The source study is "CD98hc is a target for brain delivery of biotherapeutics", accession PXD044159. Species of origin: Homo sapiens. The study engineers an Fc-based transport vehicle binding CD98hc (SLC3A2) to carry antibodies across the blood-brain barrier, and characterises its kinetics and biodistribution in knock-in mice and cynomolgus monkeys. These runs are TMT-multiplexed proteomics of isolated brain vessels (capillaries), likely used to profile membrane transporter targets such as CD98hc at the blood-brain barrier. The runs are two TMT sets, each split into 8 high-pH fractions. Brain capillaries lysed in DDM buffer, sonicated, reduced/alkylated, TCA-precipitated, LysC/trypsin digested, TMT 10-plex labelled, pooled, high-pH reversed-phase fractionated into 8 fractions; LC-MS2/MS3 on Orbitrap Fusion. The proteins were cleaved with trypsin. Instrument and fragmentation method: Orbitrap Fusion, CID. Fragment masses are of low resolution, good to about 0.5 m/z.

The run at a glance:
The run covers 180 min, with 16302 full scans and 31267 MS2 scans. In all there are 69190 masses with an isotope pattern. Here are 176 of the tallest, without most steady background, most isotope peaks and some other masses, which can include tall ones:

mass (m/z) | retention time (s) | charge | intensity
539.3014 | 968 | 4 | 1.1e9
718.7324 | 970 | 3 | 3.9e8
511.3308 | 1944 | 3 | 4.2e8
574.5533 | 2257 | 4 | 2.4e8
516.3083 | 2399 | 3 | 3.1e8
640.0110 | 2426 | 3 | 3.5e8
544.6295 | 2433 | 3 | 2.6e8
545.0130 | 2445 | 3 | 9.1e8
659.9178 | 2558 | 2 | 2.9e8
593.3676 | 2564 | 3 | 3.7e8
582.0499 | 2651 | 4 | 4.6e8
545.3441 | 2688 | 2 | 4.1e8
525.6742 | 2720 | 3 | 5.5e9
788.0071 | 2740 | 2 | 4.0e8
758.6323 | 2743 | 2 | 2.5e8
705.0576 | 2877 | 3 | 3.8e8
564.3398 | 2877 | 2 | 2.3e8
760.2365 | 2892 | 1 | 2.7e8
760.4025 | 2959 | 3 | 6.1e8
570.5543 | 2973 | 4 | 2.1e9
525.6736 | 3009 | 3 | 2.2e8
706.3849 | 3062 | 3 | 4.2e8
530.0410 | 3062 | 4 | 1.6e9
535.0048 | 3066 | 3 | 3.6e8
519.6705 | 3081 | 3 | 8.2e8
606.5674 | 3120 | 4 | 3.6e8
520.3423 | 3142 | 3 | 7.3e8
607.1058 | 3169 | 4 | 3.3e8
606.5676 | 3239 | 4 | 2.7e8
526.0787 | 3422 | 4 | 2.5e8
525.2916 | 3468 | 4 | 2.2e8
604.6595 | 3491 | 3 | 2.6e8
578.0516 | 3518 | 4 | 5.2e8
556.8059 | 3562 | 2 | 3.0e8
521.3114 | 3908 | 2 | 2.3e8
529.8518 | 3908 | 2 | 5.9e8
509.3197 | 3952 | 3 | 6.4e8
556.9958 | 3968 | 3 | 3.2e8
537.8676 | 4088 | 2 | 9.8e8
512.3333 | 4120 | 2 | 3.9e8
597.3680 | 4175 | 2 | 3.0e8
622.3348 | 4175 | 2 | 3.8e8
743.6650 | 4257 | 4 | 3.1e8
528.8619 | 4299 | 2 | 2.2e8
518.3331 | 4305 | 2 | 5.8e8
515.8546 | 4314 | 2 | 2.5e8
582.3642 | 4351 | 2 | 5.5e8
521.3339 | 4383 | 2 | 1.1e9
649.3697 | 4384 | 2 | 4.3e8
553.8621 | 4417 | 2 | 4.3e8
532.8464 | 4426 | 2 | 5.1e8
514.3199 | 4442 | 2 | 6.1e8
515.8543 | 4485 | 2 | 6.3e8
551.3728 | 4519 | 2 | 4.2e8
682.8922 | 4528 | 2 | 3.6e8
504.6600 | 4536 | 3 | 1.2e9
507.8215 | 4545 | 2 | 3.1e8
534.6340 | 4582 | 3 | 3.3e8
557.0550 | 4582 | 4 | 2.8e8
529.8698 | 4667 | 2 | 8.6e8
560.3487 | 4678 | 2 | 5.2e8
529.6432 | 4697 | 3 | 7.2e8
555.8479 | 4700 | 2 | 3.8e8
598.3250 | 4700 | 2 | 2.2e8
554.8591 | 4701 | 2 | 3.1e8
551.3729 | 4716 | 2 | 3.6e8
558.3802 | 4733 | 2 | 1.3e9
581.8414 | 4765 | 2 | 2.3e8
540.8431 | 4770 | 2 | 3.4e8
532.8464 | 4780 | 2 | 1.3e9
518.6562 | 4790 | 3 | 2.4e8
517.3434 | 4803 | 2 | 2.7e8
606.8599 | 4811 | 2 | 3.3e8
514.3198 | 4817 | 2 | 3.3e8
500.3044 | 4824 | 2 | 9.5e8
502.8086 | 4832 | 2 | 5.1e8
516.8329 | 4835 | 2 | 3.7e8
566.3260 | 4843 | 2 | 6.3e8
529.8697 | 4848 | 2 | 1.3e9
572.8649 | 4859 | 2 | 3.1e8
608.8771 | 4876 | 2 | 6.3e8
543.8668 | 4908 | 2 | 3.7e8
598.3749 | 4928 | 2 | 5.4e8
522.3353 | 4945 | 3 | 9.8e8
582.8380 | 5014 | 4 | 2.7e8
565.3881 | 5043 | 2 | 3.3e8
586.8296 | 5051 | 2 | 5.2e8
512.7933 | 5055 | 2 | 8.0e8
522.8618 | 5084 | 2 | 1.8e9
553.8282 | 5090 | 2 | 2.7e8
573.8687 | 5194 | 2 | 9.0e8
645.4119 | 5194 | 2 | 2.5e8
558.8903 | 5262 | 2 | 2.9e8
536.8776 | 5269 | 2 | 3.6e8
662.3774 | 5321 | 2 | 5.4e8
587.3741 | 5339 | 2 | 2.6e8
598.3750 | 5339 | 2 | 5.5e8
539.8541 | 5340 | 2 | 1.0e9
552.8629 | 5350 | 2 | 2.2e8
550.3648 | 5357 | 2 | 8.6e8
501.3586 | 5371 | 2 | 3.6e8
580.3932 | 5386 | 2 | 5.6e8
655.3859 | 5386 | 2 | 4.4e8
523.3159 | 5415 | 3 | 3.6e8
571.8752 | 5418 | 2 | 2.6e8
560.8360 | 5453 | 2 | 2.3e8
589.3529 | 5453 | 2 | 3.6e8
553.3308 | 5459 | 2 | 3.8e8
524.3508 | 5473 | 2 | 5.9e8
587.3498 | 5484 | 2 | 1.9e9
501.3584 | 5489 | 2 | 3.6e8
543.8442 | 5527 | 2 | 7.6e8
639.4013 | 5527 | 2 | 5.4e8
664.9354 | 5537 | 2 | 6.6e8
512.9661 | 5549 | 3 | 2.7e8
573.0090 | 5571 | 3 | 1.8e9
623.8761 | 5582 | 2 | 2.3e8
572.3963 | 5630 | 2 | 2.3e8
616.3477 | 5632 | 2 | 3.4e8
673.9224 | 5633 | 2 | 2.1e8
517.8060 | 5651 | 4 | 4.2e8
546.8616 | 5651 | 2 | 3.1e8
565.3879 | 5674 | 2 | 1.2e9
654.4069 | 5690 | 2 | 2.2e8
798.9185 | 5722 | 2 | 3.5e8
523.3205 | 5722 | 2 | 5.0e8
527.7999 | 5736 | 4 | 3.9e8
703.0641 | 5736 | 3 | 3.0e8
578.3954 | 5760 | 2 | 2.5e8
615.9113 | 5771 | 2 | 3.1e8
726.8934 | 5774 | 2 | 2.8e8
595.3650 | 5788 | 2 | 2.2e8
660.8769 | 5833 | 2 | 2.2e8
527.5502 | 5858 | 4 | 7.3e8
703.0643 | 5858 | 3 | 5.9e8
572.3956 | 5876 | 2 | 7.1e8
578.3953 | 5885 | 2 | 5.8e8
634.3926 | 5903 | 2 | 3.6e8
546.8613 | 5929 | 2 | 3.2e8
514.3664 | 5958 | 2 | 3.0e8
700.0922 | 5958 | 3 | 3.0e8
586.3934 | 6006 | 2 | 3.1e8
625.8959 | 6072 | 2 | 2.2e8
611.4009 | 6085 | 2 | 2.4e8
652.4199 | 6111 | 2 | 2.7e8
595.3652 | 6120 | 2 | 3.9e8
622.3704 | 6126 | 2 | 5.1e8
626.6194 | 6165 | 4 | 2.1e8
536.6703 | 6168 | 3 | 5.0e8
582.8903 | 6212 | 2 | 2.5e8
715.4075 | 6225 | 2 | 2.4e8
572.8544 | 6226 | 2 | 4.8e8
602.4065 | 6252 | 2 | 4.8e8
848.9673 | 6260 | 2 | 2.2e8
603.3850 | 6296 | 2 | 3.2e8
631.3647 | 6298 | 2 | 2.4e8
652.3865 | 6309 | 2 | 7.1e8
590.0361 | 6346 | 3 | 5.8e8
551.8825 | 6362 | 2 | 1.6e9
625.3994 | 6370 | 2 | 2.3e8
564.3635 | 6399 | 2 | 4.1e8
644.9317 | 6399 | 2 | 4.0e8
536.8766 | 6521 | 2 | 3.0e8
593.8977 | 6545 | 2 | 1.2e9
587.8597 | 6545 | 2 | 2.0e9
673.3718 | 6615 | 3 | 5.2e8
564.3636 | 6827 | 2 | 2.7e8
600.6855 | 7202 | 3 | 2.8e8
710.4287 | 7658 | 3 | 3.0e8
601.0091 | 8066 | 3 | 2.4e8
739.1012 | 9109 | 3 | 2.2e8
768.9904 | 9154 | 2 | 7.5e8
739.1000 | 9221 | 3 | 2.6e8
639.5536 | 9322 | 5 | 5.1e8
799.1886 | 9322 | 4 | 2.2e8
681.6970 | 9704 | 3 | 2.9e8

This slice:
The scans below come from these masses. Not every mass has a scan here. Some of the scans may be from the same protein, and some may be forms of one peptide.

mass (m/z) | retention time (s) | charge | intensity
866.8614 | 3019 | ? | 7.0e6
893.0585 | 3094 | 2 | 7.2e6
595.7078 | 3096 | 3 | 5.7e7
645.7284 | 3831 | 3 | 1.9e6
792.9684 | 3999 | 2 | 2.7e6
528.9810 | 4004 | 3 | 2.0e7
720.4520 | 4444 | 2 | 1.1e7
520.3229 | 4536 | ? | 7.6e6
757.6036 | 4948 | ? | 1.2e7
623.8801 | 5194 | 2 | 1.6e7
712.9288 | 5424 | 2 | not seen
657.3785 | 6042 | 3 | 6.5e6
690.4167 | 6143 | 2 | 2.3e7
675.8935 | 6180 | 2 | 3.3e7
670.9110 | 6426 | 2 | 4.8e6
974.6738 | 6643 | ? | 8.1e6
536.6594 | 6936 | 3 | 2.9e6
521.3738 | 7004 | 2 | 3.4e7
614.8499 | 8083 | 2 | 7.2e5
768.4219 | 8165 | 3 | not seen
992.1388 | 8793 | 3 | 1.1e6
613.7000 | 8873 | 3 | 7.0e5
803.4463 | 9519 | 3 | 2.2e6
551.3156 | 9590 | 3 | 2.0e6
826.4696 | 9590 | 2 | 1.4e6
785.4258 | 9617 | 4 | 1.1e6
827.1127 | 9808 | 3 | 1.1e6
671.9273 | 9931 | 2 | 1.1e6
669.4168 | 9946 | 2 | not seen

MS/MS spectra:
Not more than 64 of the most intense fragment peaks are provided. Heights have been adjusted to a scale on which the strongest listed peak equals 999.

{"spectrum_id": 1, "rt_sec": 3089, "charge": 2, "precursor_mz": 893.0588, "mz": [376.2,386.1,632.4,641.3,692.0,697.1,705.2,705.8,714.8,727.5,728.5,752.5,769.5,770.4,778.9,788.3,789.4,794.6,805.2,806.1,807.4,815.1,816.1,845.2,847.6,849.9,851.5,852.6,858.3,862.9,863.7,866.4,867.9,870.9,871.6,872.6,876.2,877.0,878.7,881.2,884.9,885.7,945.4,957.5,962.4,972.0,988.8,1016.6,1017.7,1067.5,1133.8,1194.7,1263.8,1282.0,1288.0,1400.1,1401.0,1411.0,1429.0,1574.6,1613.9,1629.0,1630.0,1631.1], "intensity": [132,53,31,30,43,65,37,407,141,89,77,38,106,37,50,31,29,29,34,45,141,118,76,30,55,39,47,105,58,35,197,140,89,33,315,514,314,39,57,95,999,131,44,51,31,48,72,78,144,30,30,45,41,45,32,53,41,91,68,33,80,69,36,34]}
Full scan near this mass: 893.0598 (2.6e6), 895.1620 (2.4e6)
What each peak is: 376.2 = y1 +K(+229.16), 1016.6 = y7, 386.1 = b1 +(+229.16)-R, 769.5 = b4 +LNR, 866.4 = b5 +P, 788.3 = y5-H2O, 752.5 = b4-NH3, 1263.8 = b9-NH3, 705.8 = b10^2+ or y4, 884.9 = parent-NH3^2+, 770.4 = b4 isotope
What it could be:
  (+229.16)-RLNRPLTLSEK(+229.16) (confident)
Protein: Aconitate hydratase, mitochondrial (ACO2, Q99798)

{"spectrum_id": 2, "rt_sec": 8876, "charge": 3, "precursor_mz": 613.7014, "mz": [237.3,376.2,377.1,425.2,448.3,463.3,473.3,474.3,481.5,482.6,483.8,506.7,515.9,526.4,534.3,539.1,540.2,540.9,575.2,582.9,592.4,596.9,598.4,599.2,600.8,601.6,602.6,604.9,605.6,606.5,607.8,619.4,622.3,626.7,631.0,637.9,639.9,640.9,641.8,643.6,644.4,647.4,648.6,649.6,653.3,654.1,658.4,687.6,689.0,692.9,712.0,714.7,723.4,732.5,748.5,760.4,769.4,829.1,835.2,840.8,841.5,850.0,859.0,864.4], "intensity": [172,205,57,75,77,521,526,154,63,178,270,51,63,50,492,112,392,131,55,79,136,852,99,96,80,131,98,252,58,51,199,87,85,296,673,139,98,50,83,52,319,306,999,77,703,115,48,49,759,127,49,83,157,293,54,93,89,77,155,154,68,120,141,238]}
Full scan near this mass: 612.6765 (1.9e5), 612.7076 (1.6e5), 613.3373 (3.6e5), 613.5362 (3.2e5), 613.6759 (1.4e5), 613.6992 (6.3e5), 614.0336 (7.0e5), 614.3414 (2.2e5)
What each peak is: 376.2 = y1 +K(+229.16), 463.3 = y2 +S, 534.3 = y3 +A, 647.4 = y4 +L, 760.4 = y5 +L, 473.3 = y7^2+ +AL, 448.3 = b6^2+, 483.8 = b7^2+ +A, 540.2 = b8^2+ +L, 596.9 = b9^2+ +L, 653.3 = b10^2+ +L, 689.0 = b11^2+ +A, 732.5 = b12^2+ +S, 644.4 = b10-H2O^2+, 723.4 = b12-H2O^2+, 607.8 = parent-H2O^3+, 377.1 = y1 isotope
What it could be:
  (+229.16)-N(+0.98)GLWGHALLLASK(+229.16) (probable)
Protein: Protein transport protein Sec16A (SEC16A, O15027)

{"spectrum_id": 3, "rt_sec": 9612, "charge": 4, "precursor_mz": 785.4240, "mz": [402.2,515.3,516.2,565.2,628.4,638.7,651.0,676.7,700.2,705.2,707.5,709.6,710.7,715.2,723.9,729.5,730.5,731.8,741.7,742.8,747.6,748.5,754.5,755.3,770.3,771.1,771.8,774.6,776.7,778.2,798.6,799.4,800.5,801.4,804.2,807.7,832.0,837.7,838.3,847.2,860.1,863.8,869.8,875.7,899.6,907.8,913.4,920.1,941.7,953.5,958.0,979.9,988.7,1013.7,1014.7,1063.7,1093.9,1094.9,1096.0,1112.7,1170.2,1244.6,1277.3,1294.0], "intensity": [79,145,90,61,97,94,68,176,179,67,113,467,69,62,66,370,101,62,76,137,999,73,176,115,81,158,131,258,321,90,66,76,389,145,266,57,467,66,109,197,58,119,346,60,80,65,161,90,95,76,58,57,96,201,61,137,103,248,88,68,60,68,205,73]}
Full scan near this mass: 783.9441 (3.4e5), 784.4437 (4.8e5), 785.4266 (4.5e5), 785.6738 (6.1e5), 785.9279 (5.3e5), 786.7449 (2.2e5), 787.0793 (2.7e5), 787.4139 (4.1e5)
What each peak is: 402.2 = y3 +LNR, 515.3 = y4 +L, 628.4 = y5 +L, 729.5 = y6 +T, 800.5 = y7 +A, 899.6 = y8 +V, 1013.7 = y9 +N, 1112.7 = y10 +V, 863.8 = y16^2+, 920.1 = y17^2+ +I, 988.7 = y18^2+ +H, 1093.9 = y20^2+ +PL, 705.2 = b5, 953.5 = b7 +FT, 651.0 = b10^2+ +PLH, 707.5 = b11^2+ +I, 742.8 = b12^2+ +A, 778.2 = b13^2+ +A, 847.2 = b14^2+ +H, 638.7 = b16^3+ +YG, 676.7 = b17^3+ +N, 1063.7 = b18^2+ +V, 709.6 = b18^3+, 747.6 = b19^3+ +N, 1170.2 = b20^2+ +V, 804.2 = b21^3+ +A, 913.4 = b24^3+ +TLL, 730.5 = y6 isotope, 801.4 = y7 isotope, 1014.7 = y9 isotope
What it could be:
  (+229.16)-TTESGFTPLHIAAHYGNVNVATLLLNR (confident)
Protein: Ankyrin-2 (ANK2, Q01484)

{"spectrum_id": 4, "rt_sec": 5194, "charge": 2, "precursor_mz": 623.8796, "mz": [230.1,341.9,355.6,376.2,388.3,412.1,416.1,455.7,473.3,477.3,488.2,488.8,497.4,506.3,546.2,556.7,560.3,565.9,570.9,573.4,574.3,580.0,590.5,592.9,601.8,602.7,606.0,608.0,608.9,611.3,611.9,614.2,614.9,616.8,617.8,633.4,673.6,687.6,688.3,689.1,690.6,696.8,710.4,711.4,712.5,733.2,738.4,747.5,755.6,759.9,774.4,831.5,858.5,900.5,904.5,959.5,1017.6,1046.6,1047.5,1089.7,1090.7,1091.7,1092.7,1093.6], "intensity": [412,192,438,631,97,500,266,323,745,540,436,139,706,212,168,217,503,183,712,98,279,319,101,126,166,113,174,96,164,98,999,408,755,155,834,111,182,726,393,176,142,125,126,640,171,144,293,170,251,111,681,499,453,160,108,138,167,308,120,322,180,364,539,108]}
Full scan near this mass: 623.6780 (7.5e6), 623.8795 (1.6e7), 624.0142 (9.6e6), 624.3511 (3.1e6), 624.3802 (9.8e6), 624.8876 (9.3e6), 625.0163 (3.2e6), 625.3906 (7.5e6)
What each peak is: 376.2 = y1 +K(+229.16), 560.3 = y3 +SP, 673.6 = y4 +I, 774.4 = y5 +T, 831.5 = y6 +G, 416.1 = b1 +(+229.16)-W, 574.3 = b3 +GT, 388.3 = a1, 546.2 = a3, 473.3 = b2 or y2, 614.9 = parent-H2O^2+
What it could be:
  (+229.16)-WGTISPK(+229.16) (confident)
Protein: Disco-interacting protein 2 homolog C (DIP2C, Q9Y2E4)

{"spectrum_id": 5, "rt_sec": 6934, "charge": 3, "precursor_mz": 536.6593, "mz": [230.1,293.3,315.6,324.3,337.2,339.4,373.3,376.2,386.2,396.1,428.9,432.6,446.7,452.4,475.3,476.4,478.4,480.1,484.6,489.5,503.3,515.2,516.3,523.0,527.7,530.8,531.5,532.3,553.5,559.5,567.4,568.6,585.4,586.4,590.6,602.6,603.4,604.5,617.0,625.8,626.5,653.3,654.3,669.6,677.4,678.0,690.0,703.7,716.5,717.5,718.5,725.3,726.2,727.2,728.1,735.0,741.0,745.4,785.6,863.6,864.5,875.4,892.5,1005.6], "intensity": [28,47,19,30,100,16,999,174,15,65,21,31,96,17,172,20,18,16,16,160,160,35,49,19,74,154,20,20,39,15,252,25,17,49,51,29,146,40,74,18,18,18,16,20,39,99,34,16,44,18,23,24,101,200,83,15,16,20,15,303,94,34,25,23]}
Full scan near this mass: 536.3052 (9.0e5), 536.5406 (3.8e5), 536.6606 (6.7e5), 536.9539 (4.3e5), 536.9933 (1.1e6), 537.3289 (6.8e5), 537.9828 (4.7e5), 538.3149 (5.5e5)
What each peak is: 376.2 = y1 +K(+229.16), 475.3 = y2 +V, 603.4 = y3 +Q, 716.5 = y4 +I, 863.6 = y5 +F, 745.4 = b4, 373.3 = b4^2+, 892.5 = b5 +F, 446.7 = b5^2+, 1005.6 = b6 +I, 503.3 = b6^2+, 567.4 = b7^2+ +Q, 617.0 = b8^2+ +V, 586.4 = y3-NH3, 516.3 = b2-NH3, 875.4 = b5-NH3, 530.8 = parent-H2O^3+, 476.4 = y2 isotope, 604.5 = y3 isotope, 717.5 = y4 isotope, 864.5 = y5 isotope
What it could be:
  (+229.16)-RFPDFIQVK(+229.16) (confident)
Protein: PR domain zinc finger protein 10 (PRDM10, Q9NQV6)

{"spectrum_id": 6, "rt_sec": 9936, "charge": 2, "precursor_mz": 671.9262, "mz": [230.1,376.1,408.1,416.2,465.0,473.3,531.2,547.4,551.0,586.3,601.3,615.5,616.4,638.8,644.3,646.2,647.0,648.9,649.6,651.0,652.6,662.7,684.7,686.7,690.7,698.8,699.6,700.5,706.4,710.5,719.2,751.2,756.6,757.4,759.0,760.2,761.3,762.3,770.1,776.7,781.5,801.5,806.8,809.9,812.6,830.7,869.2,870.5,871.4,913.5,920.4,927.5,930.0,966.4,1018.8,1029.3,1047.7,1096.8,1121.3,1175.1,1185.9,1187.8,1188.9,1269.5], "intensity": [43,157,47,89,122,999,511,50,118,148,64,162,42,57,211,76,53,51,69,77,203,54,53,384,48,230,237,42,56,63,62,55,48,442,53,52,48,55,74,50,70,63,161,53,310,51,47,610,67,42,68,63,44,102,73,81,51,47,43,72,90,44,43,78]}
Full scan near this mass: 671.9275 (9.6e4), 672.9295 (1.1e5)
What each peak is: 376.1 = y1 +K(+229.16), 473.3 = y2 +P, 586.3 = y3 +I, 699.6 = y4 +L, 812.6 = y5 +L, 927.5 = y6 +D, 416.2 = b1 +(+229.16)-W, 531.2 = b2 +D, 644.3 = b3 +L, 757.4 = b4 +L, 870.5 = b5 +I, 700.5 = y4 isotope, 871.4 = b5 isotope
What it could be:
  (+229.16)-WDLLIPK(+229.16) (confident)
Protein: Transient receptor potential cation channel subfamily V member 2 (TRPV2, Q9Y5S1)

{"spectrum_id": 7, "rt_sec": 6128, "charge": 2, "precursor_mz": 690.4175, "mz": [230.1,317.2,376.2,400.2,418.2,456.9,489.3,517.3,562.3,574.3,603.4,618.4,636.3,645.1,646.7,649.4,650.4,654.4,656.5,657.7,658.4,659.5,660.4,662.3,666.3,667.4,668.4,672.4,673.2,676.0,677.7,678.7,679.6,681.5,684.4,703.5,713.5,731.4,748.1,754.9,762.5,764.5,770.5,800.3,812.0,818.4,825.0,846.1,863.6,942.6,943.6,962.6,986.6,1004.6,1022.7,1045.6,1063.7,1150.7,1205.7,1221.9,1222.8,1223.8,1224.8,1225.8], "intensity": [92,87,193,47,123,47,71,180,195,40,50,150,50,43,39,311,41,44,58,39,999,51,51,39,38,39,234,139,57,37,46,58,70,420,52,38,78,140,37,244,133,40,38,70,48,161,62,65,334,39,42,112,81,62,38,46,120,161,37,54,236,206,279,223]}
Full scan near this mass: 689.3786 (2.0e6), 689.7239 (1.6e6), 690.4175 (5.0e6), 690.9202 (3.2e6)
What each peak is: 376.2 = y1 +K(+229.16), 562.3 = y2 +W, 649.4 = y3 +S, 762.5 = y4 +L, 863.6 = y5 +T, 962.6 = y6 +V, 1063.7 = y7 +T, 317.2 = b1 +(+229.16)-S, 418.2 = b2 +T, 517.3 = b3 +V, 618.4 = b4 +T, 731.4 = b5 +L, 818.4 = b6 +S, 1004.6 = b7 +W, 1045.6 = y7-H2O, 400.2 = b2-H2O, 713.5 = b5-H2O, 986.6 = b7-H2O, 489.3 = a3, 703.5 = a5, 681.5 = parent-H2O^2+, 650.4 = y3 isotope
What it could be:
  (+229.16)-STVTLSWK(+229.16) (confident)
Protein: Apoptosis inhibitor 5 (API5, Q9BZZ5)

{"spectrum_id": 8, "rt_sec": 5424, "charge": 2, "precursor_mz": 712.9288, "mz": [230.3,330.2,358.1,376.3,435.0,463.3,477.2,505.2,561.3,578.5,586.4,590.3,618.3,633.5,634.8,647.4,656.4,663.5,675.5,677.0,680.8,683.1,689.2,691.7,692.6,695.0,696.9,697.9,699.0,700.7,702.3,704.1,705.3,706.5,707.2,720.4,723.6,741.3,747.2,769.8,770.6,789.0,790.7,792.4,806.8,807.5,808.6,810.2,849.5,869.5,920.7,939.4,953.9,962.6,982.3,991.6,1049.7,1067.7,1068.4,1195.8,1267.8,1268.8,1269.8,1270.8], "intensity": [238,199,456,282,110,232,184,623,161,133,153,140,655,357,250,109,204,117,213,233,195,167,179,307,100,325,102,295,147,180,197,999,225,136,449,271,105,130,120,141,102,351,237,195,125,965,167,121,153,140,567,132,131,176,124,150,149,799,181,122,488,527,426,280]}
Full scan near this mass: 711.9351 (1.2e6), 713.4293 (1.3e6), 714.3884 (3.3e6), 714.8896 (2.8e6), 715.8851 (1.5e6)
What each peak is: 376.3 = y1 +K(+229.16), 463.3 = y2 +S, 633.5 = y4 +GL, 720.4 = y5 +S, 807.5 = y6 +S, 920.7 = y7 +I, 1067.7 = y8 +F, 358.1 = b1 +(+229.16)-Q, 505.2 = b2 +F, 618.3 = b3 +I, 792.4 = b5 +SS, 849.5 = b6 +G, 962.6 = b7 +L, 1049.7 = b8 +S, 330.2 = a1, 477.2 = a2, 590.3 = a3, 704.1 = parent-H2O^2+, 808.6 = y6 isotope
What it could be:
  (+229.16)-QFISSGLSK(+229.16) (confident)
Protein: Aconitate hydratase, mitochondrial (ACO2, Q99798)

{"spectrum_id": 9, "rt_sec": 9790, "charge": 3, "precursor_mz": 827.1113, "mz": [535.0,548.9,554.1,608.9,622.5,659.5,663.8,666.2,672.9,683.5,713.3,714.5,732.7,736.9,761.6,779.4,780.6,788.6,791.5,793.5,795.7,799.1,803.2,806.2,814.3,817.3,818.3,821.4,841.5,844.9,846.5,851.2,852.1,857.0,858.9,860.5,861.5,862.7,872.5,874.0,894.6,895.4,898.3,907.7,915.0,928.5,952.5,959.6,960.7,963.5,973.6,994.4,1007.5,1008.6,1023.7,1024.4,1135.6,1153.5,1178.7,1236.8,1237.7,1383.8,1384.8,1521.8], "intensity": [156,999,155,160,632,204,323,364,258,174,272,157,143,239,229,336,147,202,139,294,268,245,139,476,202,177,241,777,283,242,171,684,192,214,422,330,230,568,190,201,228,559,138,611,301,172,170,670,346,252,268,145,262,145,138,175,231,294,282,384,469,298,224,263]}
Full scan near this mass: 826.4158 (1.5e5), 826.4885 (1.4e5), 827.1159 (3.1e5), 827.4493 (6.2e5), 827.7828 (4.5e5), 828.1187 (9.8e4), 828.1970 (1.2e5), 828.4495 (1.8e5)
What each peak is: 666.2 = y5, 779.4 = y6 +L, 894.6 = y7 +D, 1007.5 = y8 +L, 1135.6 = y9 +Q, 1236.8 = y10 +T, 1383.8 = y11 +F, 713.3 = b4, 860.5 = b5 +F, 959.6 = b6 +V, 548.9 = b7^2+ +H, 622.5 = b8^2+ +F, 672.9 = b9^2+ +T, 736.9 = b10^2+ +Q, 793.5 = b11^2+ +L, 851.2 = b12^2+ +D, 907.7 = b13^2+ +L, 1153.5 = b17^2+, 663.8 = b9-H2O^2+, 1023.7 = b15-H2O^2+, 821.4 = parent-H2O^3+, 714.5 = b4 isotope, 861.5 = b5 isotope, 960.7 = b6 isotope, 1008.6 = y8 isotope, 1384.8 = y11 isotope
What it could be:
  (+229.16)-LNQQFVHFTQLDLSYLQR (confident)
Protein: Alpha-1,3-mannosyl-glycoprotein 2-beta-N-acetylglucosaminyltransferase (MGAT1, P26572)

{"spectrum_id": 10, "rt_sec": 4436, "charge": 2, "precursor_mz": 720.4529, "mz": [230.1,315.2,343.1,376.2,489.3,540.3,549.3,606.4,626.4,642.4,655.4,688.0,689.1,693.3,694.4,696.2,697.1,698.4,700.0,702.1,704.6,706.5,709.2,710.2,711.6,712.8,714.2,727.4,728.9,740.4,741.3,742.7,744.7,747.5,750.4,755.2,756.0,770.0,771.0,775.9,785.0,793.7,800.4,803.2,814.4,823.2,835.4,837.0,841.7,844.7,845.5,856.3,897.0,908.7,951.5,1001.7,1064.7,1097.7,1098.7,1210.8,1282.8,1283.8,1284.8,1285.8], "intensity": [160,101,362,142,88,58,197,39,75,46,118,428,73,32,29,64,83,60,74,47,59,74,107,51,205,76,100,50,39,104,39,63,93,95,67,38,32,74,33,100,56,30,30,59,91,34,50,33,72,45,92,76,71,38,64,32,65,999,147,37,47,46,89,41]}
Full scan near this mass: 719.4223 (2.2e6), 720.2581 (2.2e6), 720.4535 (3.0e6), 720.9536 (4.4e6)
What each peak is: 376.2 = y1 +K(+229.16), 489.3 = y2 +I, 727.4 = y4 +TH, 1097.7 = y8, 549.3 = y8^2+, 343.1 = b1 +(+229.16)-I, 951.5 = b7, 1064.7 = b8 +I, 315.2 = a1, 814.4 = y5 or b6, 711.6 = parent-H2O^2+, 1098.7 = y8 isotope
What it could be:
  (+229.16)-IPSVSTHIK(+229.16) (confident)
Protein: Neurofilament heavy polypeptide (NEFH, P12036)

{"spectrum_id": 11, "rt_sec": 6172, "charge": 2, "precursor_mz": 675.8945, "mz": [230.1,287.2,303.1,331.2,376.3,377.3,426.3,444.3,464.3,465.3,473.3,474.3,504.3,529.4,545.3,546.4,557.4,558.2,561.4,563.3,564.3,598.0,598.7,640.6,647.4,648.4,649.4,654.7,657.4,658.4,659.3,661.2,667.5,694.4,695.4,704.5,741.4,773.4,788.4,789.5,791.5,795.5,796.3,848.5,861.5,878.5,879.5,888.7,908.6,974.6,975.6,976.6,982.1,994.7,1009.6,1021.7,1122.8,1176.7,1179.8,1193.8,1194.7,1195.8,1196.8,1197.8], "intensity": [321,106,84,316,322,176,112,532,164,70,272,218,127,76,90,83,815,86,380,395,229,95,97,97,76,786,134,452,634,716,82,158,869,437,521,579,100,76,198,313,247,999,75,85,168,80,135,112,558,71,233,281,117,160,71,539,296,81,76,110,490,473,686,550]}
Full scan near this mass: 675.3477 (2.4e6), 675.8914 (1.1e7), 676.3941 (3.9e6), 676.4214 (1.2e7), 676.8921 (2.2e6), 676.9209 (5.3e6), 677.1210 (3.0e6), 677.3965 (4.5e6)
What each peak is: 376.3 = y1 +K(+229.16), 473.3 = y2 +P, 657.4 = y4 +PS, 788.4 = y5 +M, 444.3 = y6^2+ +V, 974.6 = y7 +S, 464.3 = b2 +(+229.16)-FS, 563.3 = b3 +V, 694.4 = b4 +M, 791.5 = b5 +P, 878.5 = b6 +S, 975.6 = b7 +P, 545.3 = b3-H2O, 773.4 = b5-H2O, 465.3 = b2 isotope
What it could be:
  (+229.16)-FSVMPSPK(+229.16) (confident)
Protein: Tubulin beta-2A chain (TUBB2A, Q13885) (or a close relative)

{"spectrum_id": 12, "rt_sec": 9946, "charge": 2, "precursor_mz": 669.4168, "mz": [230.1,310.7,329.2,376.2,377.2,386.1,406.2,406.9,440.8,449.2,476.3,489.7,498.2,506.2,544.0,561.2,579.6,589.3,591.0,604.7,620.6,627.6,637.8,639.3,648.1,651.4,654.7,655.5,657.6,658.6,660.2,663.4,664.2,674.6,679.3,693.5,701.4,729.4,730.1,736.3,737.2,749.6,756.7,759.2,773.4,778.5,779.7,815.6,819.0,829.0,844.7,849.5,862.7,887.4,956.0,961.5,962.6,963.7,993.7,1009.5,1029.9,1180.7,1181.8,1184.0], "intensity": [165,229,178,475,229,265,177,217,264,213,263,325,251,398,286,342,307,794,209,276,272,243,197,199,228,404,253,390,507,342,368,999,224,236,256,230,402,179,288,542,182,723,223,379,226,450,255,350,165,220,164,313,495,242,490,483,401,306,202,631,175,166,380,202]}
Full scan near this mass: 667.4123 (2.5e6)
What each peak is: 376.2 = y1 +K(+229.16), 749.6 = y4 +FLL, 862.7 = y5 +I, 993.7 = y6 +M, 476.3 = b2 +(+229.16)-DM, 589.3 = b3 +I, 736.3 = b4 +F, 849.5 = b5 +L, 561.2 = a3, 660.2 = parent-H2O^2+, 737.2 = b4 isotope
What it could be:
  (+229.16)-DMIFLLK(+229.16) (confident)
Protein: Caspase-10 (CASP10, Q92851)

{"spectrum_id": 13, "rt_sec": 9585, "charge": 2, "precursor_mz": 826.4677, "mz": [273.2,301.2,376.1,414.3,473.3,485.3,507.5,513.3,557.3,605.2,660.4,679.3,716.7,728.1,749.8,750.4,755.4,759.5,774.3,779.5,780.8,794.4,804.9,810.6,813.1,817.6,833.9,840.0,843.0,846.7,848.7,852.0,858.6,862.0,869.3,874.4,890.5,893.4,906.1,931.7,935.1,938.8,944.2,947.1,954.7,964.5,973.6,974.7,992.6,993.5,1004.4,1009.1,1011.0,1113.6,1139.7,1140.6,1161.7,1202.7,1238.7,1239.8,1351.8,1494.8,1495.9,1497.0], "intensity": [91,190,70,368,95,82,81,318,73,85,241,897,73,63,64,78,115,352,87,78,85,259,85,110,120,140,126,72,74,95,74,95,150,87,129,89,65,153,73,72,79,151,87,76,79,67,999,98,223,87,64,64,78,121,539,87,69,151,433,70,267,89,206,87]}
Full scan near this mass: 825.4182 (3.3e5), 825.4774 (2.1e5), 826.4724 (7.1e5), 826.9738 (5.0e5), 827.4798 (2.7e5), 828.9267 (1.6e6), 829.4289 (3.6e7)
What each peak is: 679.3 = y6, 794.4 = y7 +D, 893.4 = y8 +V, 992.6 = y9 +V, 1139.7 = y10 +F, 1238.7 = y11 +V, 1351.8 = y12 +I, 301.2 = b1 +(+229.16)-A, 414.3 = b2 +I, 513.3 = b3 +V, 660.4 = b4 +F, 759.5 = b5 +V, 858.6 = b6 +V, 973.6 = b7 +D, 1202.7 = b10 +SAA, 1113.6 = b9-H2O, 273.2 = a1, 485.3 = a3, 817.6 = parent-H2O^2+, 974.7 = b7 isotope, 993.5 = y9 isotope, 1140.6 = y10 isotope, 1239.8 = y11 isotope
What it could be:
  (+229.16)-AIVFVVDSAAFQR (confident)
Protein: Signal recognition particle receptor subunit beta (SRPRB, Q9Y5M8)

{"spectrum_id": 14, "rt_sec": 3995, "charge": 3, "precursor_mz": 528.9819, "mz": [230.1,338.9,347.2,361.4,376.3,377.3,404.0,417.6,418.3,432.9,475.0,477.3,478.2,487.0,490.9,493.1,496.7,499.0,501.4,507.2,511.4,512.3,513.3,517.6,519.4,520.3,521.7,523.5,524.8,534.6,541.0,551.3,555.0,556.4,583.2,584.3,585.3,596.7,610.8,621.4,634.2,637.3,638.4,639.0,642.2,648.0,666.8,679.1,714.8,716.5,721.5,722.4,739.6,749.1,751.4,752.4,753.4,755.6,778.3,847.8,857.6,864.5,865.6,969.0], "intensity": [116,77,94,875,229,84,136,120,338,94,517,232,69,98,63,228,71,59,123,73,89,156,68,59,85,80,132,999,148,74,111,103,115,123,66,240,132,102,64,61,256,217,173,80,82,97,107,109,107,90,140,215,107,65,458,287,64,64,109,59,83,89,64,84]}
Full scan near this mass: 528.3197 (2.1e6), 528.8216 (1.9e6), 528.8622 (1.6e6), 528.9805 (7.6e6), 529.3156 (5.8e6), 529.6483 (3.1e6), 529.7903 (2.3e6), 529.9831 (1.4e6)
What each peak is: 376.3 = y1 +K(+229.16), 477.3 = y2 +T, 637.3 = y3 +C(+57.02), 751.4 = y4 +N, 864.5 = y5 +L, 432.9 = y5^2+, 501.4 = y6^2+ +H, 584.3 = b3 +(+229.16)-LLQ, 721.5 = b4 +H, 361.4 = b4^2+, 475.0 = b6^2+ +LN, 555.0 = b7^2+ +C(+57.02), 556.4 = a3 or y7-H2O^2+, 377.3 = y1 isotope, 478.2 = y2 isotope, 752.4 = y4 isotope
What it could be:
  (+229.16)-LLQHLNC(+57.02)TK(+229.16) (confident)
Protein: Caspase-10 (CASP10, Q92851)

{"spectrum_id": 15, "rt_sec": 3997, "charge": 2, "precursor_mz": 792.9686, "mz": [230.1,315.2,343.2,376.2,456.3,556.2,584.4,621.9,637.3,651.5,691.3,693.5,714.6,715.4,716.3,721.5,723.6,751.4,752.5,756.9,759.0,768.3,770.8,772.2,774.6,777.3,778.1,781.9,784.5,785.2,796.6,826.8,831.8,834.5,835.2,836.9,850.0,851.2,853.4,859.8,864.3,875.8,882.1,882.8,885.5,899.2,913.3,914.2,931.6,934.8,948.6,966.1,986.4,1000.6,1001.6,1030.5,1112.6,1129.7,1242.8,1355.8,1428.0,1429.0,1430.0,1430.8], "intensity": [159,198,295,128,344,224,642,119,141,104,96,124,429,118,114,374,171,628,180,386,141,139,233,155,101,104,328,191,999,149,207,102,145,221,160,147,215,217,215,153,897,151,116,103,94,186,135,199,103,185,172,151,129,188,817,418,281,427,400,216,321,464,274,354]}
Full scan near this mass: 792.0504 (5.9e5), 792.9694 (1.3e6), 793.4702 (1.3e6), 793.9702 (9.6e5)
Same neutral mass as scan 14, at another charge and at about the same time. Recurring here: that scan's b3, b4, y3, y4 and y5.
What each peak is: 637.3 = y3 +C(+57.02)TK(+229.16), 751.4 = y4 +N, 864.3 = y5 +L, 1001.6 = y6 +H, 1129.7 = y7 +Q, 1242.8 = y8 +L, 621.9 = y8^2+, 343.2 = b1 +(+229.16)-L, 456.3 = b2 +L, 584.4 = b3 +Q, 721.5 = b4 +H, 834.5 = b5 +L, 948.6 = b6 +N, 931.6 = b6-NH3, 315.2 = a1, 693.5 = a4, 376.2 = y1 or y4^2+, 752.5 = y4 isotope
What it could be:
  (+229.16)-LLQHLNC(+57.02)TK(+229.16) (confident)
Protein: Caspase-10 (CASP10, Q92851)

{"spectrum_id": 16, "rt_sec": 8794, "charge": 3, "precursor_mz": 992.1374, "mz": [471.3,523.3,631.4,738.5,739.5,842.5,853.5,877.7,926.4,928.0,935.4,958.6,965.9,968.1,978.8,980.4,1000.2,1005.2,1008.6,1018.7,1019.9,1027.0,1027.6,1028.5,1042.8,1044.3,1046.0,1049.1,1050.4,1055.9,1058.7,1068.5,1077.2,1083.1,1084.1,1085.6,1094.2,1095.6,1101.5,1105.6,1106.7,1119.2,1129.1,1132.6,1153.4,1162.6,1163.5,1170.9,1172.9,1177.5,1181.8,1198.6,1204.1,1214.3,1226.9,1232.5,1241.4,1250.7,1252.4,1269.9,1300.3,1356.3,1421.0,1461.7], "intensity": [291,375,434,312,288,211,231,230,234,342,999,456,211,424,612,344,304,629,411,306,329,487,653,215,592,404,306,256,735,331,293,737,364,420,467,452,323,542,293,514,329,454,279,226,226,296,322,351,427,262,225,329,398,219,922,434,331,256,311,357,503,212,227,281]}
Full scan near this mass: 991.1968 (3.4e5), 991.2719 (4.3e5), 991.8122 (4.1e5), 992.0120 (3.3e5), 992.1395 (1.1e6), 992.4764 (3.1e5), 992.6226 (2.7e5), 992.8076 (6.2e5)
What each peak is: none
What it could be: unknown

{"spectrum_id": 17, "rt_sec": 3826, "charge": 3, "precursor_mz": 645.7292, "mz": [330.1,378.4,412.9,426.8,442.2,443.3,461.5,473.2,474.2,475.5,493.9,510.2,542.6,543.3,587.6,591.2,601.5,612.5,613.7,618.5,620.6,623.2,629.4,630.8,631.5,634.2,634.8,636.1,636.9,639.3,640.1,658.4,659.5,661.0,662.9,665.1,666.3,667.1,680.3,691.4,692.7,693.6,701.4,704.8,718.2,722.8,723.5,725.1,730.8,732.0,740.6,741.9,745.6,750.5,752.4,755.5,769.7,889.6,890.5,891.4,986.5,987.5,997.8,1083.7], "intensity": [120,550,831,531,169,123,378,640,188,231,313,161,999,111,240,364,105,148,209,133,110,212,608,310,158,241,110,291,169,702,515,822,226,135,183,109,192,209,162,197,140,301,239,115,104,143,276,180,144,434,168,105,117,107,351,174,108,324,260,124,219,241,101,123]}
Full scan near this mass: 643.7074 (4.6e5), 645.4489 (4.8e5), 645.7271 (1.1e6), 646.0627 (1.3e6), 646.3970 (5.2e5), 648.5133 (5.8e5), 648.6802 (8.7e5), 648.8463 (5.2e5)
What each peak is: 473.2 = y2 +PK(+229.16), 691.4 = y4 +SM, 889.6 = y6 +PT, 986.5 = y7 +P, 493.9 = y7^2+, 1083.7 = y8 +P, 542.6 = y8^2+, 591.2 = y9^2+ +P, 639.3 = y10^2+ +P, 587.6 = b1 +(+229.16)-K(+229.16), 658.4 = b2 +A, 755.5 = b3 +P, 378.4 = b3^2+, 426.8 = b4^2+ +P, 475.5 = b5^2+ +P, 623.2 = b8^2+ +PPT, 732.0 = b10^2+ +SM, 474.2 = y2 isotope, 659.5 = b2 isotope
What it could be:
  (+229.16)-K(+229.16)APPPPPTSMPK(+229.16) (confident)
Protein: Protein transport protein Sec16A (SEC16A, O15027)

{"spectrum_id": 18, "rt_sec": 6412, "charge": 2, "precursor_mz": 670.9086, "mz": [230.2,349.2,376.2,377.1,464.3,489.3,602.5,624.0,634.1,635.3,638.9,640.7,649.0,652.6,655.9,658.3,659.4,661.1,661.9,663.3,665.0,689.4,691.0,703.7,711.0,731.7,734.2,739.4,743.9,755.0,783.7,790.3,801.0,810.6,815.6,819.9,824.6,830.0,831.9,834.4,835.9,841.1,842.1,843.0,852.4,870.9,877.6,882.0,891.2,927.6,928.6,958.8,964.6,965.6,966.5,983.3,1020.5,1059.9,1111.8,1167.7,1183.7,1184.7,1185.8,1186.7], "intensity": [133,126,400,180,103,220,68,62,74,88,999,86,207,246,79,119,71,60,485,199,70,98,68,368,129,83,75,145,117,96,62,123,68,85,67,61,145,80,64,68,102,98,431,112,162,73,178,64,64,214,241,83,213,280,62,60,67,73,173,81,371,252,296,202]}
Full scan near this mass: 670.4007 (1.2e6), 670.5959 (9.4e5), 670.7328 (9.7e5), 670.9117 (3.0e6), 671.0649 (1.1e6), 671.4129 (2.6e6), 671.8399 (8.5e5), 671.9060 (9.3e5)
What each peak is: 376.2 = y1 +K(+229.16), 489.3 = y2 +L, 602.5 = y3 +L, 689.4 = y4 +S, 877.6 = y6 +ST, 964.6 = y7 +S, 464.3 = b2 +(+229.16)-FS, 739.4 = b5 +STS, 852.4 = b6 +L, 965.6 = b7 +L, 834.4 = b6-H2O, 349.2 = a1, 661.9 = parent-H2O^2+, 966.5 = b7 isotope
What it could be:
  (+229.16)-FSSTSLLK(+229.16) (confident)
Protein: Acyl-coenzyme A thioesterase 9, mitochondrial (ACOT9, Q9Y305)

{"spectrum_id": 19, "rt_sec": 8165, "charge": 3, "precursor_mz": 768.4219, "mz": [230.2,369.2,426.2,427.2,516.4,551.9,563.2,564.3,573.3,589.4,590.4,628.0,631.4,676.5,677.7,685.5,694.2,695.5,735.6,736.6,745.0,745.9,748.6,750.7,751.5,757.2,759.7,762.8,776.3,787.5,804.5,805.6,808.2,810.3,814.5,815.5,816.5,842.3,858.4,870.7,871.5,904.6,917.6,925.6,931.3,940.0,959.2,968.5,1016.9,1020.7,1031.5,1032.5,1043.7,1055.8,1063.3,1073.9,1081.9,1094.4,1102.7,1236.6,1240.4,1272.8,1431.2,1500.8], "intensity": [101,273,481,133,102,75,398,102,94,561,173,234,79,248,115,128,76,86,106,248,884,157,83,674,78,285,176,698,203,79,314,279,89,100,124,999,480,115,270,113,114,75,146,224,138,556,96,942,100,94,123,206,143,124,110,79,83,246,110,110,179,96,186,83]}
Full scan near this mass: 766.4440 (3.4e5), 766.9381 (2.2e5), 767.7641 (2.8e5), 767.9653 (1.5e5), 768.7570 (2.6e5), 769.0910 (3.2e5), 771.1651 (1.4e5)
What each peak is: 369.2 = y3 +PPR, 426.2 = y4 +G, 563.2 = y5 +H, 676.5 = y6 +L, 804.5 = y7 +Q, 917.6 = y8 +I, 1031.5 = y9 +N, 516.4 = y9^2+, 1102.7 = y10 +A, 551.9 = y10^2+, 745.0 = y14^2+, 858.4 = y16^2+ +PE, 589.4 = b3 +(+229.16)-VFL, 815.5 = b5 +PE, 1043.7 = b7 +PM, 1272.8 = b10 +GTA, 694.2 = b11^2+ +N, 750.7 = b12^2+ +I, 814.5 = b13^2+ +Q, 940.0 = b15^2+ +LH, 968.5 = b16^2+ +G, 1016.9 = b17^2+ +P, 628.0 = b10-H2O^2+, 959.2 = b16-H2O^2+, 762.8 = parent-H2O^3+, 427.2 = y4 isotope, 564.3 = y5 isotope, 590.4 = b3 isotope, 816.5 = b5 isotope
What it could be:
  (+229.16)-VFLPEPMGTANIQLHGPPR (confident)
Protein: Basigin (BSG, P35613)

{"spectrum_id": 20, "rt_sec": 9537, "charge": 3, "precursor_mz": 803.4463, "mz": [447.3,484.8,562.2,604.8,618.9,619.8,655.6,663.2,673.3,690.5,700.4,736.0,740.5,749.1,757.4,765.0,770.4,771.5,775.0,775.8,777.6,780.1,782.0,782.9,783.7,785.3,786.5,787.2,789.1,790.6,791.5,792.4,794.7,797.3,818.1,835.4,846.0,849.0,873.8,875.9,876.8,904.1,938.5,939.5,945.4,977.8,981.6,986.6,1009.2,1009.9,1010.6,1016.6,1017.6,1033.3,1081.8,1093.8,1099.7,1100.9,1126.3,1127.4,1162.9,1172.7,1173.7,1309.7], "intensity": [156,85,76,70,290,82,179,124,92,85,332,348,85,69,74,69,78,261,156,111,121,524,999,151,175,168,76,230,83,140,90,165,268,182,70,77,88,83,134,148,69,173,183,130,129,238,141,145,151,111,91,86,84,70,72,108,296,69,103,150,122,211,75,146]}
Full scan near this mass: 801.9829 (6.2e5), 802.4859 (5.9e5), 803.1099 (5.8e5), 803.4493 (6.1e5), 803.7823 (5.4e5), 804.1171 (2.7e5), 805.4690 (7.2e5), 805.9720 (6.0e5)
What each peak is: 447.3 = y2 +AK(+229.16), 562.2 = y3 +D, 663.2 = y4 +T, 938.5 = y6 +FQ, 1172.7 = y8 +YA, 1309.7 = y9 +H, 655.6 = y9^2+, 673.3 = b4, 986.6 = b7 +LVT, 1099.7 = b8 +L, 618.9 = b9^2+ +H, 700.4 = b10^2+ +Y, 736.0 = b11^2+ +A, 873.8 = b13^2+ +FQ, 1081.8 = b8-H2O, 981.6 = b15^2+ or y15-H2O^2+, 939.5 = y6 isotope, 1100.9 = b8 isotope, 1173.7 = y8 isotope
What it could be:
  (+229.16)-QAPFLVTLHYAFQTDAK(+229.16) (confident)
Protein: Ribosomal protein S6 kinase alpha-4 (RPS6KA4, O75676)

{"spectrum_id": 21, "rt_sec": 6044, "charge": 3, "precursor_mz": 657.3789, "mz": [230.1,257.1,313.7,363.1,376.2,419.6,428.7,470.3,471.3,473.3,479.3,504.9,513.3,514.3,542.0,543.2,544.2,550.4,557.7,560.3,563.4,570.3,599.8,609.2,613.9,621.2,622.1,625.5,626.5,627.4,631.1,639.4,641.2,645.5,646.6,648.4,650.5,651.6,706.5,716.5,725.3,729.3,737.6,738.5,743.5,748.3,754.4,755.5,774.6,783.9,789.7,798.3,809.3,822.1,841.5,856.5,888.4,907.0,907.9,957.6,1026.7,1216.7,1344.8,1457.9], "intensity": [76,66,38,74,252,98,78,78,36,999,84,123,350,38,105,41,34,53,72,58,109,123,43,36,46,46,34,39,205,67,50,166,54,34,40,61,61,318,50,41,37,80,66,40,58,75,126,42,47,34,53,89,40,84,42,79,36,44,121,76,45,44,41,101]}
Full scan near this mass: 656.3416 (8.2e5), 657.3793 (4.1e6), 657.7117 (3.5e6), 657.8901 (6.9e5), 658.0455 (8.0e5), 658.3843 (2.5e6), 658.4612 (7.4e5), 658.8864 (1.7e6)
What each peak is: 376.2 = y1 +K(+229.16), 513.3 = y2 +H, 626.5 = y3 +L, 313.7 = y3^2+, 754.4 = y4 +Q, 557.7 = y7^2+ +TC(+57.02)V, 743.5 = b6, 856.5 = b7 +L, 428.7 = b7^2+, 957.6 = b8 +T, 479.3 = b8^2+, 1216.7 = b10 +C(+57.02)V, 1344.8 = b11 +Q, 1457.9 = b12 +L, 729.3 = b12^2+, 639.4 = b5-NH3, 725.3 = b6-H2O, 419.6 = b7-H2O^2+, 470.3 = b8-H2O^2+, 550.4 = b9-H2O^2+, 599.8 = b10-H2O^2+, 798.3 = b13^2+ or y12-H2O^2+, 651.6 = parent-H2O^3+, 514.3 = y2 isotope, 627.4 = y3 isotope, 755.5 = y4 isotope
What it could be:
  (+229.16)-GAIANSLTC(+57.02)VQLHK(+229.16) (confident)
Protein: Disco-interacting protein 2 homolog C (DIP2C, Q9Y2E4)

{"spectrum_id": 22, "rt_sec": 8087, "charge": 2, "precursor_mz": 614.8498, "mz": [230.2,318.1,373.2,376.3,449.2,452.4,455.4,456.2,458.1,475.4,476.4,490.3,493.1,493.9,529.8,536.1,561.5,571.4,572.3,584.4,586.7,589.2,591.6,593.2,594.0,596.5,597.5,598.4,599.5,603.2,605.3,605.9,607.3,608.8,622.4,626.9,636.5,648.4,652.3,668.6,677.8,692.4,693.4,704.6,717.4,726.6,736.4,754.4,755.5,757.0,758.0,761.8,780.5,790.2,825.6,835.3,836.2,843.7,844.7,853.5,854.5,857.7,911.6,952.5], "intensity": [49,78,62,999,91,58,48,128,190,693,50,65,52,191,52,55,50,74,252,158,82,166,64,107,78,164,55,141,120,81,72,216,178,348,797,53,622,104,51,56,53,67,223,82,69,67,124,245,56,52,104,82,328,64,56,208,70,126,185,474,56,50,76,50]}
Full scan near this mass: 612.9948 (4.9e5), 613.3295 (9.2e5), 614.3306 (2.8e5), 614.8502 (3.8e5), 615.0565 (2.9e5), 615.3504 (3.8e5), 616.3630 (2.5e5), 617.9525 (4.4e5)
What each peak is: 376.3 = y1 +K(+229.16), 475.4 = y2 +V, 622.4 = y3 +F, 693.4 = y4 +A, 780.5 = y5 +S, 911.6 = y6 +M, 456.2 = y6^2+, 529.8 = y7^2+ +F, 318.1 = b3 +LGF, 449.2 = b4 +M, 536.1 = b5 +S, 607.3 = b6 +A, 754.4 = b7 +F, 853.5 = b8 +V, 589.2 = b6-H2O, 736.4 = b7-H2O, 835.3 = b8-H2O, 605.9 = parent-H2O^2+, 476.4 = y2 isotope, 755.5 = b7 isotope, 836.2 = b8-H2O isotope, 854.5 = b8 isotope
What it could be:
  LGFMSAFVK(+229.16) (confident)
Protein: Dihydrolipoyllysine-residue succinyltransferase component of 2-oxoglutarate dehydrogenase complex, mitochondrial (DLST, P36957)

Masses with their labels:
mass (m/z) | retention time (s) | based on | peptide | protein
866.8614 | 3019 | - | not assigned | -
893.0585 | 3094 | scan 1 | (+229.16)-RLNRPLTLSEK(+229.16) | ACO2
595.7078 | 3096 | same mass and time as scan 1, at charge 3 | (+229.16)-RLNRPLTLSEK(+229.16) | ACO2
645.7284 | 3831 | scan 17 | (+229.16)-K(+229.16)APPPPPTSMPK(+229.16) | SEC16A
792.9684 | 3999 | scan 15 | (+229.16)-LLQHLNC(+57.02)TK(+229.16) | CASP10
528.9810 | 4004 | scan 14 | (+229.16)-LLQHLNC(+57.02)TK(+229.16) | CASP10
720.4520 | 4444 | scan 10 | (+229.16)-IPSVSTHIK(+229.16) | NEFH
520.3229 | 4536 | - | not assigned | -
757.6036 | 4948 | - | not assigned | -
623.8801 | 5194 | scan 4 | (+229.16)-WGTISPK(+229.16) | DIP2C
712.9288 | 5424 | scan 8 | (+229.16)-QFISSGLSK(+229.16) | ACO2
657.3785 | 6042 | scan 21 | (+229.16)-GAIANSLTC(+57.02)VQLHK(+229.16) | DIP2C
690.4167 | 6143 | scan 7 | (+229.16)-STVTLSWK(+229.16) | API5
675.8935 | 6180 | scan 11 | (+229.16)-FSVMPSPK(+229.16) | TUBB2A (or a close relative)
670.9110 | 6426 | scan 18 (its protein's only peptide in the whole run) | (+229.16)-FSSTSLLK(+229.16) | ACOT9 (rests on one peptide)
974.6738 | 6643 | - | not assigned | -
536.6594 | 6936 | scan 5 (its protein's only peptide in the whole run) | (+229.16)-RFPDFIQVK(+229.16) | PRDM10 (rests on one peptide)
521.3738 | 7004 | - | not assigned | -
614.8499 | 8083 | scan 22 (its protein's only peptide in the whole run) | LGFMSAFVK(+229.16) | DLST (rests on one peptide)
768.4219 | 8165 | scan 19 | (+229.16)-VFLPEPMGTANIQLHGPPR | BSG
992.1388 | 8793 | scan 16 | not assigned | -
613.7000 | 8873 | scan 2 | (+229.16)-N(+0.98)GLWGHALLLASK(+229.16) | SEC16A
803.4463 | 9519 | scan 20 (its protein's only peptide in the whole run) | (+229.16)-QAPFLVTLHYAFQTDAK(+229.16) | RPS6KA4 (rests on one peptide)
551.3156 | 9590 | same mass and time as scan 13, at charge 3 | (+229.16)-AIVFVVDSAAFQR | SRPRB
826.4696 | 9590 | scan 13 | (+229.16)-AIVFVVDSAAFQR | SRPRB
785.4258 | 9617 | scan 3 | (+229.16)-TTESGFTPLHIAAHYGNVNVATLLLNR | ANK2
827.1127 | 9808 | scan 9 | (+229.16)-LNQQFVHFTQLDLSYLQR | MGAT1
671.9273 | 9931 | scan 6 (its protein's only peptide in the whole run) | (+229.16)-WDLLIPK(+229.16) | TRPV2 (rests on one peptide)
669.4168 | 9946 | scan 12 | (+229.16)-DMIFLLK(+229.16) | CASP10

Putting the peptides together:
- Scans 1 and 8: 2 peptides of Aconitate hydratase, mitochondrial (ACO2, Q99798). These scans cover residues 58-68 and 109-117 of its 780 residues.
- Scans 2 and 17: 2 peptides of Protein transport protein Sec16A (SEC16A, O15027). These scans cover residues 1640-1652 and 2151-2162 of its 2357 residues.
- Scans 4 and 21: 2 peptides of Disco-interacting protein 2 homolog C (DIP2C, Q9Y2E4). These scans cover residues 327-333 and 996-1009 of its 1556 residues.
- Scans 12, 14 and 15: 2 peptides of Caspase-10 (CASP10, Q92851). These scans cover residues 91-99 and 133-139 of its 521 residues.